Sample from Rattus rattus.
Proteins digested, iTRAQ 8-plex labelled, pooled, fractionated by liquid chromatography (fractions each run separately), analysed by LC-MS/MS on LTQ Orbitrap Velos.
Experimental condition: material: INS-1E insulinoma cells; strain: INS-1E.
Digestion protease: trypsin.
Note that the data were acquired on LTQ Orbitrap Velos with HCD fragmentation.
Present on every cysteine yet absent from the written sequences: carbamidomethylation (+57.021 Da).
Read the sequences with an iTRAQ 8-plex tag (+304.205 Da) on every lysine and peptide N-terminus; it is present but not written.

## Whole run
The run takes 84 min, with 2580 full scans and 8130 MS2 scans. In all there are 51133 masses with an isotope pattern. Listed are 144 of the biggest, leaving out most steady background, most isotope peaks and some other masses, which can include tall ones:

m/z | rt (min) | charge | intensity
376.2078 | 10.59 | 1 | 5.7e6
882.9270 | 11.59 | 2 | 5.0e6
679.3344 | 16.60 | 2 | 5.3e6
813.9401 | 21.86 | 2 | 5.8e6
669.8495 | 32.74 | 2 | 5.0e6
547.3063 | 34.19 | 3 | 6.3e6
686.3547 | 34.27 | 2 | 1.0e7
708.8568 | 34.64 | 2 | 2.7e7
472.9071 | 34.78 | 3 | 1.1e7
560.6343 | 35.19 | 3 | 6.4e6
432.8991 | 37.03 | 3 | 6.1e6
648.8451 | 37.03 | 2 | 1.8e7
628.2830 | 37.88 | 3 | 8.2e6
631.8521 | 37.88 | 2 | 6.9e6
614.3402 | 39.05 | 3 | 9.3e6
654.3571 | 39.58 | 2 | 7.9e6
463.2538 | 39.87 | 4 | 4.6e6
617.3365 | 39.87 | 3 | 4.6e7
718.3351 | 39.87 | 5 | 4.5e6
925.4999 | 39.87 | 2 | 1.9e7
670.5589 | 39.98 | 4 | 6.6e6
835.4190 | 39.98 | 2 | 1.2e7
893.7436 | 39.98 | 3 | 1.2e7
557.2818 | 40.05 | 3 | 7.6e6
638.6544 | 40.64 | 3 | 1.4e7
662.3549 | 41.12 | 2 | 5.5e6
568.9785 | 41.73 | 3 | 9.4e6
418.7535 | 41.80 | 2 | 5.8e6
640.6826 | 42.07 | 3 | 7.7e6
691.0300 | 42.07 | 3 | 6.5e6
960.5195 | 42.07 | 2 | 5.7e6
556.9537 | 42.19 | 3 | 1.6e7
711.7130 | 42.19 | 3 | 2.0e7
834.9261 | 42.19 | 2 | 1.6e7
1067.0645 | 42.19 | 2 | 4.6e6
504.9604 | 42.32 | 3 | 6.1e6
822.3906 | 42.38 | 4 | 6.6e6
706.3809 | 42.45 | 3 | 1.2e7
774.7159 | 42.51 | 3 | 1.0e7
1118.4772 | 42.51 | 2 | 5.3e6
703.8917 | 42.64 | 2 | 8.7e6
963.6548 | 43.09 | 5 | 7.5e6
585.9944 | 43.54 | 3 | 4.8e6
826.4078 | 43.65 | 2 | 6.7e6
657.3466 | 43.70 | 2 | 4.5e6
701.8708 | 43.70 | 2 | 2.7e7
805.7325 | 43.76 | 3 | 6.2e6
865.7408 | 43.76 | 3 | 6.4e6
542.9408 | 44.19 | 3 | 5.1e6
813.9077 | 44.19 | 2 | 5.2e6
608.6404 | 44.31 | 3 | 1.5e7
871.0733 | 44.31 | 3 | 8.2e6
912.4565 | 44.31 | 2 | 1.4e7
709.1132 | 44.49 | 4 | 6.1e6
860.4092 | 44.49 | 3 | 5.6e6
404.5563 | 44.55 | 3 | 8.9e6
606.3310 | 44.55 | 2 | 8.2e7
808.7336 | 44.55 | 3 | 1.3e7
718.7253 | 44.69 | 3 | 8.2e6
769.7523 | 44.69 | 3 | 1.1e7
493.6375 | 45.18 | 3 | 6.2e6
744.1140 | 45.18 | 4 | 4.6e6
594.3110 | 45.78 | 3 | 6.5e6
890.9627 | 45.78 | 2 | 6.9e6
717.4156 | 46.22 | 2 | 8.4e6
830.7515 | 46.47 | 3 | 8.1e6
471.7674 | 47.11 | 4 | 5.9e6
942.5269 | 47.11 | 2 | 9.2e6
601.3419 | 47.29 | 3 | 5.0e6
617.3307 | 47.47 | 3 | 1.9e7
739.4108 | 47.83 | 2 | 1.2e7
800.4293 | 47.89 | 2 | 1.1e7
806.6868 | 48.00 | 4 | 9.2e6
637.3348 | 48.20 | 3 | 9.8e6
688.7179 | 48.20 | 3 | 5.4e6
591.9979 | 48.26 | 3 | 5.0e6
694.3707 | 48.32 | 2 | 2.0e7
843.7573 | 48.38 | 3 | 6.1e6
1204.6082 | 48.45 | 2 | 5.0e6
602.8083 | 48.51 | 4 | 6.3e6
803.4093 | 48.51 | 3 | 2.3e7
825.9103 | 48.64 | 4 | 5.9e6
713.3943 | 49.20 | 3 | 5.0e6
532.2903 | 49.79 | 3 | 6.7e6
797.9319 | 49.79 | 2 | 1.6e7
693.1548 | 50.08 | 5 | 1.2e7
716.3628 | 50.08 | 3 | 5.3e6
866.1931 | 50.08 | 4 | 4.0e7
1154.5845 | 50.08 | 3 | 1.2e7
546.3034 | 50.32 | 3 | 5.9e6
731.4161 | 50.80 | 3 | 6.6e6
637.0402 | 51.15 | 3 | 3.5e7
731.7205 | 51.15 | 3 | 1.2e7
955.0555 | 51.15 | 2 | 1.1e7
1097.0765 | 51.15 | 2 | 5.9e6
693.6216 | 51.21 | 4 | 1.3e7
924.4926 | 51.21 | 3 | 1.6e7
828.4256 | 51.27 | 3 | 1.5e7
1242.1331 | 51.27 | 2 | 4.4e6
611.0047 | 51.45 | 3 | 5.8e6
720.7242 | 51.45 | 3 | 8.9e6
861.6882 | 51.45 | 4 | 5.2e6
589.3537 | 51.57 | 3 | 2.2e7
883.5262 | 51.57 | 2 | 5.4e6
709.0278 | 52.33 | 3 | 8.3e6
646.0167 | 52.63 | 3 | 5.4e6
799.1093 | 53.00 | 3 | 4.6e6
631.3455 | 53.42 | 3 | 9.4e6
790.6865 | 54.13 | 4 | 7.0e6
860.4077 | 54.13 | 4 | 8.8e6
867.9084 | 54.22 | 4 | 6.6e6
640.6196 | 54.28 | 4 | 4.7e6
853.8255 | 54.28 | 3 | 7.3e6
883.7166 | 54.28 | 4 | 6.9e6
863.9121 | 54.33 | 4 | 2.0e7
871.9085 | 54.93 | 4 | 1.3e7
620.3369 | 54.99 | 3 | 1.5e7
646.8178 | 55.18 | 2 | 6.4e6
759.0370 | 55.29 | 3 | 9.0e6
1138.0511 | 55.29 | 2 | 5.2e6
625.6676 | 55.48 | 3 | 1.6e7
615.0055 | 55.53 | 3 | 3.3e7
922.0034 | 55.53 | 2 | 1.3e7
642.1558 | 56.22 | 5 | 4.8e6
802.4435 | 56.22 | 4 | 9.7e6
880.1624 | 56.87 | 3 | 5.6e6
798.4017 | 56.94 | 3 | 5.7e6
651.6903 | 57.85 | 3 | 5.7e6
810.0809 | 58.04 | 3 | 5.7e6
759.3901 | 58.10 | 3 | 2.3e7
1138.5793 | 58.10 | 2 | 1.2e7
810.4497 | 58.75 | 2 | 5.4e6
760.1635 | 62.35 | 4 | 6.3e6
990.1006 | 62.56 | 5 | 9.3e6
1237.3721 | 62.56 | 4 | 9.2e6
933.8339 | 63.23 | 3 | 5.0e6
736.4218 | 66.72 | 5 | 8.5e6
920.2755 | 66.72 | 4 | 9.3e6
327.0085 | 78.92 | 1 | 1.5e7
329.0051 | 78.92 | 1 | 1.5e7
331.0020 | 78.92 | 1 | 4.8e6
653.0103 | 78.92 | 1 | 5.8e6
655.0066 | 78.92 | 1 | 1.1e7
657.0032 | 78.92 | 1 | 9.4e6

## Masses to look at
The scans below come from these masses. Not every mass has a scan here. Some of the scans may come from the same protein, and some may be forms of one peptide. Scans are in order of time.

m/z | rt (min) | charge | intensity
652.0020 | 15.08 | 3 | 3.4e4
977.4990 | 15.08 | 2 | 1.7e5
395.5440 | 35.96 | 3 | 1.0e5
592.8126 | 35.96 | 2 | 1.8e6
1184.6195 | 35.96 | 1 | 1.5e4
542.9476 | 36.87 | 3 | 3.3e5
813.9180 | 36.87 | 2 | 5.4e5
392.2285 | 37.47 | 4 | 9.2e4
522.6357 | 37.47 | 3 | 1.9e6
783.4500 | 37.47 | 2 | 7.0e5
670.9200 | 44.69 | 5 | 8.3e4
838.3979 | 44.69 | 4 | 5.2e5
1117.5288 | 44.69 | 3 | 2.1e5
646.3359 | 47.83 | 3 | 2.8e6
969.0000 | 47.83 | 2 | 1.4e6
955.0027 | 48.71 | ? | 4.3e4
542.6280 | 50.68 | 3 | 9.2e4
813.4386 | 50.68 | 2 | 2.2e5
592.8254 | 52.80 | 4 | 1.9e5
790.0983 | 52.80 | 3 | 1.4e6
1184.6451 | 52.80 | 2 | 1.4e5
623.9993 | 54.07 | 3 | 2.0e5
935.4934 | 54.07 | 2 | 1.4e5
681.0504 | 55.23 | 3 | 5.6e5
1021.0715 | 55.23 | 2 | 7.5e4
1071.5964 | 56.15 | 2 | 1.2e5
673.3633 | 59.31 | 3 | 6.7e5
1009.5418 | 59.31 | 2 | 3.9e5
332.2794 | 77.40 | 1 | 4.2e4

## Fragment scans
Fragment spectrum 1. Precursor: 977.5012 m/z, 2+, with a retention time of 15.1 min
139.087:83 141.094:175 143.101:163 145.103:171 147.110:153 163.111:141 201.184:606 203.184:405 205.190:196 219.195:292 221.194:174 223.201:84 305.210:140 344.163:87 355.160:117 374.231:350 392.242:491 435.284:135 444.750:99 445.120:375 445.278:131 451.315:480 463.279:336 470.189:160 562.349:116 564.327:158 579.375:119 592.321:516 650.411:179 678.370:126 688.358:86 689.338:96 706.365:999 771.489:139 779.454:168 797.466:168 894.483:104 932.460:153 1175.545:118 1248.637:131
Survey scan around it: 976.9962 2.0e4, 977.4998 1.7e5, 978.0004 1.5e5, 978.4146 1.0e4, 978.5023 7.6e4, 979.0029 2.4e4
Assignments:
451.32 → y1 +K
579.38 → y2 +Q
650.41 → y3 +A
779.45 → y4 +E
894.48 → y5 +D
1248.64 → y8 +PEQ
392.24 → b1 +S
463.28 → b2 +A
592.32 → b3 +E
706.37 → b4 +N
932.46 → b6 +PE
1175.55 → b8 +QD
562.35 → y2-NH3
688.36 → b4-H2O
689.34 → b4-NH3
435.28 → a2
564.33 → a3
678.37 → a4
355.16 → internal PEQ
470.19 → internal ENPE
305.21 → intact tag
Leading candidate: SAENPEQDEAQK (99%)
Protein: Sterol O-acyltransferase 1 (Soat1, O70536, Rattus norvegicus)

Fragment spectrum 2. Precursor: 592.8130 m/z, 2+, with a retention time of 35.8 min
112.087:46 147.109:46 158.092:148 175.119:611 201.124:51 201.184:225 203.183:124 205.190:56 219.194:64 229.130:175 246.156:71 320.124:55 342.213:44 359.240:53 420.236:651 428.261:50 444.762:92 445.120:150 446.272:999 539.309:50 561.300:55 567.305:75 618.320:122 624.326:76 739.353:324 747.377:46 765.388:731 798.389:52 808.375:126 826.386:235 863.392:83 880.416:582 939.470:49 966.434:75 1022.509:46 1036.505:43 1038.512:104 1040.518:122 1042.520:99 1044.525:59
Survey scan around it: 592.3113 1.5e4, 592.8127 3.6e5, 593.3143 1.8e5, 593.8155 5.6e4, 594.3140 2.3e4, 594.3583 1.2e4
Assignments:
175.12 → y1 +R
246.16 → y2 +A
359.24 → y3 +L
446.27 → y4 +S
561.30 → y5 +D
618.32 → y6 +G
765.39 → y7 +F
420.24 → b1 +D
567.31 → b2 +F
624.33 → b3 +G
739.35 → b4 +D
826.39 → b5 +S
939.47 → b6 +L
158.09 → y1-NH3
229.13 → y2-NH3
342.21 → y3-NH3
428.26 → y4-H2O
747.38 → y7-H2O
808.38 → b5-H2O
539.31 → a2
798.39 → a5
201.12 → internal SL
320.12 → internal FGD
112.09 → imm. R-NH3
Leading candidate: DFGDSLAR (99%)
Protein: Vacuolar protein sorting 13 homolog C (Vps13c, A0A8I5ZMR7, Rattus norvegicus)

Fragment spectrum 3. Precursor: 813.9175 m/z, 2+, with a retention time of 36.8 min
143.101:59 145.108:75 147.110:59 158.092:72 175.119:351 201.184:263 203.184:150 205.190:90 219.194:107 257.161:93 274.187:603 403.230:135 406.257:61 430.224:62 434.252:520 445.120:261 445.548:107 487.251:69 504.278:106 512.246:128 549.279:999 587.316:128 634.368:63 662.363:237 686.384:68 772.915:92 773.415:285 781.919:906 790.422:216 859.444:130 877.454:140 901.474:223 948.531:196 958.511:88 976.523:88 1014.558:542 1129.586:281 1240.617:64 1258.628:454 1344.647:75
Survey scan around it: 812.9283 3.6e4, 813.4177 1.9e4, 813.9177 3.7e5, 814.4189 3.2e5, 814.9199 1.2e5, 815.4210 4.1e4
Assignments:
175.12 → y1 +R
274.19 → y2 +V
403.23 → y3 +E
504.28 → y4 +T
434.25 → b1 +E
549.28 → b2 +D
662.36 → b3 +I
790.42 → b4 +Q
877.45 → b5 +S
976.52 → b6 +V
158.09 → y1-NH3
257.16 → y2-NH3
487.25 → y4-NH3
587.32 → y5-CH4SO
686.38 → y6-CH4SO
773.42 → y7-CH4SO
901.47 → y8-CH4SO
1014.56 → y9-CH4SO
1129.59 → y10-CH4SO
859.44 → b5-H2O
958.51 → b6-H2O
406.26 → a1
634.37 → a3
948.53 → a6
781.92 → precursor-CH4SO++
Leading candidate: EDIQSVM[Oxidation]TEVR (99%)
Protein: Coatomer subunit beta (Copb1, P23514, Rattus norvegicus)

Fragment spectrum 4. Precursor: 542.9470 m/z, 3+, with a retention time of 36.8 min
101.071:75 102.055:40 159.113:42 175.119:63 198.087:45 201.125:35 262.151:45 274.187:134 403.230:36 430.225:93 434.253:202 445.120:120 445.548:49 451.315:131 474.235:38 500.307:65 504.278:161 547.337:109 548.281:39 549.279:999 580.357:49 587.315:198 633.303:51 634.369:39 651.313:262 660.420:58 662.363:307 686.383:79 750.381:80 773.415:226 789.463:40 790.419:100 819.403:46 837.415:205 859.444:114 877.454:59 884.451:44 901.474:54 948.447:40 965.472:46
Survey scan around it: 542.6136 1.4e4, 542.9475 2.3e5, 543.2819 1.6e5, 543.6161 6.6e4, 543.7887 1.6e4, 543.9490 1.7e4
The same neutral mass as scan 3, in a different charge state and at about the same time. Shared peaks include scan 3's b2, b3, b4, b5, y1, y2, y3 and y4.
Assignments:
175.12 → y1 +R
274.19 → y2 +V
403.23 → y3 +E
504.28 → y4 +T
651.31 → y5 +M[Oxidation]
750.38 → y6 +V
837.42 → y7 +S
965.47 → y8 +Q
434.25 → b1 +E
549.28 → b2 +D
662.36 → b3 +I
790.42 → b4 +Q
877.45 → b5 +S
587.32 → y5-CH4SO
633.30 → y5-H2O
686.38 → y6-CH4SO
773.42 → y7-CH4SO
819.40 → y7-H2O
901.47 → y8-CH4SO
948.45 → y8-NH3
474.24 → y8-H2O++
859.44 → b5-H2O
634.37 → a3
101.07 → imm. Q
102.06 → imm. E
Leading candidate: EDIQSVM[Oxidation]TEVR (99%)
Protein: Coatomer subunit beta (Copb1, P23514, Rattus norvegicus)

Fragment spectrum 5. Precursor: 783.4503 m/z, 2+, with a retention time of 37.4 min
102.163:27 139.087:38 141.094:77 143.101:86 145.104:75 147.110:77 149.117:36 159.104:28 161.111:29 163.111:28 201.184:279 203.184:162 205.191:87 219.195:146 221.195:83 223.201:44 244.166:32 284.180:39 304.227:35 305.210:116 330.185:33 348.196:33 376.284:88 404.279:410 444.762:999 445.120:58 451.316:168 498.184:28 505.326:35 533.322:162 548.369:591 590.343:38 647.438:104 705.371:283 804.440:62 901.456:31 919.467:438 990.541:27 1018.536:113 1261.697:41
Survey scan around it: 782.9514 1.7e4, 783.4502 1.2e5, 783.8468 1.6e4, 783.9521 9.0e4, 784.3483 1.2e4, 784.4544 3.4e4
Assignments:
451.32 → y1 +K
548.37 → y2 +P
647.44 → y3 +V
404.28 → b1 +V
533.32 → b2 +E
590.34 → b3 +G
705.37 → b4 +D
804.44 → b5 +V
919.47 → b6 +D
1018.54 → b7 +V
901.46 → b6-H2O
376.28 → a1
505.33 → a2
990.54 → a7
305.21 → intact tag
Leading candidate: VEGDVDVPK (99%)
Protein: Gasdermin A (Gsdma, D3ZA32, Rattus norvegicus)

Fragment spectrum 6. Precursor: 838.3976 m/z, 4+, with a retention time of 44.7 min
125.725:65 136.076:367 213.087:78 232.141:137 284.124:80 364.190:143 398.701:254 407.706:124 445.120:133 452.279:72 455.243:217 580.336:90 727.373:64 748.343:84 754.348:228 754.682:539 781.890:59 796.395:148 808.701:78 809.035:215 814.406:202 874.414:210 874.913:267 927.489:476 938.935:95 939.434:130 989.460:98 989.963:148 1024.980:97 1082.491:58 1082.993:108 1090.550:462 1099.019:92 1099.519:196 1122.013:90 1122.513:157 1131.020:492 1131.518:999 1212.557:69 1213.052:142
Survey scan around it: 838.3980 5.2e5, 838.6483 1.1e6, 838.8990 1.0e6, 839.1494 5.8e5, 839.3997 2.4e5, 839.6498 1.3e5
Assignments:
232.14 → y2 +GR
874.41 → y13++
938.94 → y14++ +E
989.46 → y15++ +T
1024.98 → y16++ +A
1082.49 → y17++ +D
1131.02 → y18++ +P
754.35 → y18+++
1212.56 → y19++ +Y
808.70 → y19+++
452.28 → b1 +F
580.34 → b2 +Q
727.37 → b3 +M[Oxidation]
814.41 → b4 +S
927.49 → b5 +L
1090.55 → b6 +Y
1099.02 → y18-CH4SO++
1122.01 → y18-H2O++
1122.51 → y18-NH3++
796.40 → b4-H2O
213.09 → internal PD
284.12 → internal PDA
364.19 → internal SLY
136.08 → imm. Y
754.68 → y18+++ isotope
809.04 → y19+++ isotope
874.91 → y13++ isotope
939.43 → y14++ isotope
989.96 → y15++ isotope
1082.99 → y17++ isotope
1099.52 → y18-CH4SO++ isotope
1131.52 → y18++ isotope
1213.05 → y19++ isotope
Leading candidate: FQM[Oxidation]SLYPDATEGENYGDM[Oxidation]SKVDGR (99%)
Protein: Vacuolar protein sorting 13 homolog C (Vps13c, A0A8I5ZMR7, Rattus norvegicus)

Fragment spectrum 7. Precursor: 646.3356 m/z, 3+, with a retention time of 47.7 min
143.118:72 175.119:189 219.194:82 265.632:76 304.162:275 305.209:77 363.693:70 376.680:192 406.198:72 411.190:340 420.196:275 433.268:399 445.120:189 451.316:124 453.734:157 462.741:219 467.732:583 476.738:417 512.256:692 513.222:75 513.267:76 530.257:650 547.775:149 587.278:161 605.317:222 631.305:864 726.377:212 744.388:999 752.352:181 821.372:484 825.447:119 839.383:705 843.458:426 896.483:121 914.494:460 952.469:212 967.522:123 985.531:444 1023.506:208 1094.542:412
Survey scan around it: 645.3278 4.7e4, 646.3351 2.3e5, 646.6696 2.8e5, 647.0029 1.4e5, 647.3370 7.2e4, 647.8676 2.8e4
Assignments:
175.12 → y1 +R
304.16 → y2 +E
530.26 → y4 +PE
265.63 → y4++
631.31 → y5 +T
744.39 → y6 +L
843.46 → y7 +V
914.49 → y8 +A
985.53 → y9 +A
433.27 → b1 +Q
605.32 → b3 +GD
752.35 → b4 +M[Oxidation]
839.38 → b5 +S
952.47 → b6 +L
1023.51 → b7 +A
1094.54 → b8 +A
726.38 → y6-H2O
363.69 → y6-H2O++
825.45 → y7-H2O
896.48 → y8-H2O
967.52 → y9-H2O
821.37 → b5-H2O
305.21 → intact tag
Leading candidate: QGDM[Oxidation]SLAAVLTPEER (99%)
Protein: RCG25289 (Epm2aip1, A6I3J2, Rattus norvegicus)

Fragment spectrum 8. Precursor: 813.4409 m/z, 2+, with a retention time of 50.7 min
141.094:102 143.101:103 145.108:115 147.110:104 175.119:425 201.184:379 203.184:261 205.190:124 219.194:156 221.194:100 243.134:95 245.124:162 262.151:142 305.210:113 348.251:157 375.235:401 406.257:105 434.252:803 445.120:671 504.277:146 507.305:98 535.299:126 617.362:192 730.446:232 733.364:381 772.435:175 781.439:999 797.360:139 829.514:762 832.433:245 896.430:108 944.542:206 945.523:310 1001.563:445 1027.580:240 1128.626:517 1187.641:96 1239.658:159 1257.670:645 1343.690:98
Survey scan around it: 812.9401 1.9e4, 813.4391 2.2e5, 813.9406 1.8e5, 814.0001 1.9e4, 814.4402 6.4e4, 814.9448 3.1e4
Assignments:
175.12 → y1 +R
262.15 → y2 +S
375.24 → y3 +I
504.28 → y4 +E
617.36 → y5 +L
730.45 → y6 +L
829.51 → y7 +V
944.54 → y8 +D
434.25 → b1 +E
535.30 → b2 +T
797.36 → b4 +M[Oxidation]D
896.43 → b5 +V
245.12 → y2-NH3
1027.58 → y9-CH4SO
1128.63 → y10-CH4SO
733.36 → b4-CH4SO
832.43 → b5-CH4SO
945.52 → b6-CH4SO
1187.64 → b8-CH4SO
406.26 → a1
507.31 → a2
781.44 → precursor-CH4SO++
305.21 → intact tag
Leading candidate: ETM[Oxidation]DVLLEISR (99%)
Protein: Mitotic spindle organizing protein 1 (Mzt1, A0A8I5ZZ71, Rattus norvegicus)

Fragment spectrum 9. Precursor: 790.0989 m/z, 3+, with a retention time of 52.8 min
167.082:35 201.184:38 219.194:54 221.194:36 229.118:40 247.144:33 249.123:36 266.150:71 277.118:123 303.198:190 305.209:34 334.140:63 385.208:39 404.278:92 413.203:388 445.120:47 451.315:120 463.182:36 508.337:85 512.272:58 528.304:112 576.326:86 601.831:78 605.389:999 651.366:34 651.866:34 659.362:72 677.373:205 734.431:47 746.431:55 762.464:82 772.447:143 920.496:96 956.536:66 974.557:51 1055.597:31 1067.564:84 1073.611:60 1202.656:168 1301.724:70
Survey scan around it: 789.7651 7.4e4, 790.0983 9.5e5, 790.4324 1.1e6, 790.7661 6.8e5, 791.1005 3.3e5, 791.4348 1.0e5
Assignments:
451.32 → y1 +K
508.34 → y2 +G
605.39 → y3 +P
303.20 → y3++
734.43 → y4 +E
920.50 → y6 +EG
1067.56 → y7 +F
404.28 → b1 +V
576.33 → b3 +GD
677.37 → b4 +T
1073.61 → b8
1202.66 → b9 +E
1301.72 → b10 +V
659.36 → b4-H2O
772.45 → b5-H2O
956.54 → b7-H2O
1055.60 → b8-H2O
229.12 → internal VE
247.14 → internal VF
249.12 → internal FE-CO
277.12 → internal FE
334.14 → internal FEG
413.20 → internal PSVE
463.18 → internal FEGE
512.27 → internal PSVEV
305.21 → intact tag
Leading candidate: VGDTIPSVEVFEGEPGK (99%)
Protein: Peroxiredoxin-5, mitochondrial (Prdx5, Q9R063, Rattus norvegicus)

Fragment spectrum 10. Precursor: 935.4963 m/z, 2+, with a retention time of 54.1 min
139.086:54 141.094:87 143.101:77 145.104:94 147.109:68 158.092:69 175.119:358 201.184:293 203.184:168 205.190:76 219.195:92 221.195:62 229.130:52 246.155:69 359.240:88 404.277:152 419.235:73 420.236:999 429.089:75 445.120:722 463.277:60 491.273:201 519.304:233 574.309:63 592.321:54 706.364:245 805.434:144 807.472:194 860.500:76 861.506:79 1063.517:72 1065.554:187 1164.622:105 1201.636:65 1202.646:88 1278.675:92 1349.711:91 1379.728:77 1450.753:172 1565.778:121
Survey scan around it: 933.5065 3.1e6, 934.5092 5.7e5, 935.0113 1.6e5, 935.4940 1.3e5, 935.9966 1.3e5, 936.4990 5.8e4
Assignments:
175.12 → y1 +R
246.16 → y2 +A
359.24 → y3 +L
807.47 → y7
1065.55 → y9 +EE
1164.62 → y10 +V
1278.68 → y11 +N
1379.73 → y12 +T
1450.75 → y13 +A
420.24 → b1 +D
491.27 → b2 +A
592.32 → b3 +T
706.36 → b4 +N
805.43 → b5 +V
1063.52 → b7 +EE
158.09 → y1-NH3
229.13 → y2-NH3
574.31 → b3-H2O
463.28 → a2
Leading candidate: DATNVEESFTILAR (99%)
Protein: small monomeric GTPase (Rab39a, D3ZZP2, Rattus norvegicus)

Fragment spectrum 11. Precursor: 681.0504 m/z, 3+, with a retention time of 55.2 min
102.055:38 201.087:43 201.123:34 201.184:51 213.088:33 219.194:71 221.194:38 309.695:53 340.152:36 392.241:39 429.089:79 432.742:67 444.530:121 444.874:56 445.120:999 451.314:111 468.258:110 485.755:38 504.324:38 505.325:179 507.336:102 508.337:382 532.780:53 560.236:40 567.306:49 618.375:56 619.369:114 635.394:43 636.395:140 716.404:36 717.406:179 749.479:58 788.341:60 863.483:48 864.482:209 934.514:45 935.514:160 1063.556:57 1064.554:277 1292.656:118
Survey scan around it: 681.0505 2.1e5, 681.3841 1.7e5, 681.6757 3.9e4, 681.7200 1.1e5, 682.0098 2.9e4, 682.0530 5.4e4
Assignments:
451.31 → y1 +K
508.34 → y2 +G
636.40 → y3 +Q
749.48 → y4 +L
392.24 → b1 +S
505.33 → b2 +L
717.41 → b4 +PD
864.48 → b5 +F
935.51 → b6 +A
1064.55 → b7 +E
1292.66 → b9 +LD
619.37 → y3-NH3
201.09 → internal AE
213.09 → internal PD
560.24 → internal PDFAE
102.06 → imm. E
Leading candidate: SLPDFAELDLQGK (99%)
Protein: Regulatory factor X1 (Rfx1, D3ZQ82, Rattus norvegicus)

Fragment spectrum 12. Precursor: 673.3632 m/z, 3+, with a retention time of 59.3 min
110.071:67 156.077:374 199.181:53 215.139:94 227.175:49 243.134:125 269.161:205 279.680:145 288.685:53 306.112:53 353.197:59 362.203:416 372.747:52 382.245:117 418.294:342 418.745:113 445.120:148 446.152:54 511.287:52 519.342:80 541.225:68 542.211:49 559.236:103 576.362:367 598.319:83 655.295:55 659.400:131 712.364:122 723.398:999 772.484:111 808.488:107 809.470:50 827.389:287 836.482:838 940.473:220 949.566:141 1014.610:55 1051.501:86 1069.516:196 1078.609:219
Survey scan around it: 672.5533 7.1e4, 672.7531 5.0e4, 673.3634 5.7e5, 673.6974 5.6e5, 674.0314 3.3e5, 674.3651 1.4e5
Assignments:
156.08 → y1 +H
269.16 → y2 +L
382.25 → y3 +L
511.29 → y4 +E
598.32 → y5 +S
712.36 → y6 +N
827.39 → y7 +D
940.47 → y8 +I
1069.52 → y9 +E
418.29 → b1 +I
519.34 → b2 +T
576.36 → b3 +G
723.40 → b4 +M[Oxidation]
836.48 → b5 +L
949.57 → b6 +L
1078.61 → b7 +E
1051.50 → y9-H2O
659.40 → b4-CH4SO
772.48 → b5-CH4SO
1014.61 → b7-CH4SO
808.49 → a5
199.18 → internal LL-CO
215.14 → internal LE-CO
227.18 → internal LL
243.13 → internal LE
306.11 → internal TGM[Oxidation]
446.15 → internal DNSE
110.07 → imm. H
Leading candidate: ITGM[Oxidation]LLEIDNSELLH (99%)
Protein: Polyadenylate-binding protein 1 (Pabpc1, Q9EPH8, Rattus norvegicus)

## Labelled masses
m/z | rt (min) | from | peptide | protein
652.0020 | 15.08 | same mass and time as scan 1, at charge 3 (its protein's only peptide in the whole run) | SAENPEQDEAQK | Soat1 (rests on one peptide)
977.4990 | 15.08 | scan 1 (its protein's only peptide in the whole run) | SAENPEQDEAQK | Soat1 (rests on one peptide)
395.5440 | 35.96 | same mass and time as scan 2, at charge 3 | DFGDSLAR | Vps13c
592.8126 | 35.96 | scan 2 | DFGDSLAR | Vps13c
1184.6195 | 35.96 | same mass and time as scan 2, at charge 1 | DFGDSLAR | Vps13c
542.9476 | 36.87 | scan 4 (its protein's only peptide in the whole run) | EDIQSVM[Oxidation]TEVR | Copb1 (rests on one peptide)
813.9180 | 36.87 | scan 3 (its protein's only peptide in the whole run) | EDIQSVM[Oxidation]TEVR | Copb1 (rests on one peptide)
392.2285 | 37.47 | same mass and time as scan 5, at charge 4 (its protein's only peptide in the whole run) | VEGDVDVPK | Gsdma (rests on one peptide)
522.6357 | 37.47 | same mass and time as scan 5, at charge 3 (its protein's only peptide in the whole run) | VEGDVDVPK | Gsdma (rests on one peptide)
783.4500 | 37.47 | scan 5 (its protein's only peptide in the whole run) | VEGDVDVPK | Gsdma (rests on one peptide)
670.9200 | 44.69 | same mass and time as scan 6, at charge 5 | FQM[Oxidation]SLYPDATEGENYGDM[Oxidation]SKVDGR | Vps13c
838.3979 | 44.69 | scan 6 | FQM[Oxidation]SLYPDATEGENYGDM[Oxidation]SKVDGR | Vps13c
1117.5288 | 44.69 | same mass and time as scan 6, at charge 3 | FQM[Oxidation]SLYPDATEGENYGDM[Oxidation]SKVDGR | Vps13c
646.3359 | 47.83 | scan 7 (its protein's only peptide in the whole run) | QGDM[Oxidation]SLAAVLTPEER | Epm2aip1 (rests on one peptide)
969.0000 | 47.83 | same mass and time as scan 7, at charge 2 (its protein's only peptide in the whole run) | QGDM[Oxidation]SLAAVLTPEER | Epm2aip1 (rests on one peptide)
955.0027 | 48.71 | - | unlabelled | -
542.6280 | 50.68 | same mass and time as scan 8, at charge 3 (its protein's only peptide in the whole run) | ETM[Oxidation]DVLLEISR | Mzt1 (rests on one peptide)
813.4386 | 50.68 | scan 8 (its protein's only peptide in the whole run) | ETM[Oxidation]DVLLEISR | Mzt1 (rests on one peptide)
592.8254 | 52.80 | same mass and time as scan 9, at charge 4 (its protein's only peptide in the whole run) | VGDTIPSVEVFEGEPGK | Prdx5 (rests on one peptide)
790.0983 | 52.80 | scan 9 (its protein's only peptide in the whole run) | VGDTIPSVEVFEGEPGK | Prdx5 (rests on one peptide)
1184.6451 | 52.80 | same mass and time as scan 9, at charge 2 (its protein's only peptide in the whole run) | VGDTIPSVEVFEGEPGK | Prdx5 (rests on one peptide)
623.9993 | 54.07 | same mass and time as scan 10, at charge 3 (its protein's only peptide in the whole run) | DATNVEESFTILAR | Rab39a (rests on one peptide)
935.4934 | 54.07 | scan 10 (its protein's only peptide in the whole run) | DATNVEESFTILAR | Rab39a (rests on one peptide)
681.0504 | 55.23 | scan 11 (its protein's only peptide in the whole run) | SLPDFAELDLQGK | Rfx1 (rests on one peptide)
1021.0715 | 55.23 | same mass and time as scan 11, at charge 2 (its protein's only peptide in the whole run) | SLPDFAELDLQGK | Rfx1 (rests on one peptide)
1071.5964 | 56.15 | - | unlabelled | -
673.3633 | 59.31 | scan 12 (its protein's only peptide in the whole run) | ITGM[Oxidation]LLEIDNSELLH | Pabpc1 (rests on one peptide)
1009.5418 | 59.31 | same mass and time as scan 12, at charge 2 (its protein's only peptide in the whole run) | ITGM[Oxidation]LLEIDNSELLH | Pabpc1 (rests on one peptide)
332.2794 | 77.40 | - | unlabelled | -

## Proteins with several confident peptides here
- Scans 2 and 6: 2 peptides of Vacuolar protein sorting 13 homolog C (Vps13c, A0A8I5ZMR7, Rattus norvegicus). These scans cover residues 1646-1669 and 3484-3491 of its 3718 residues.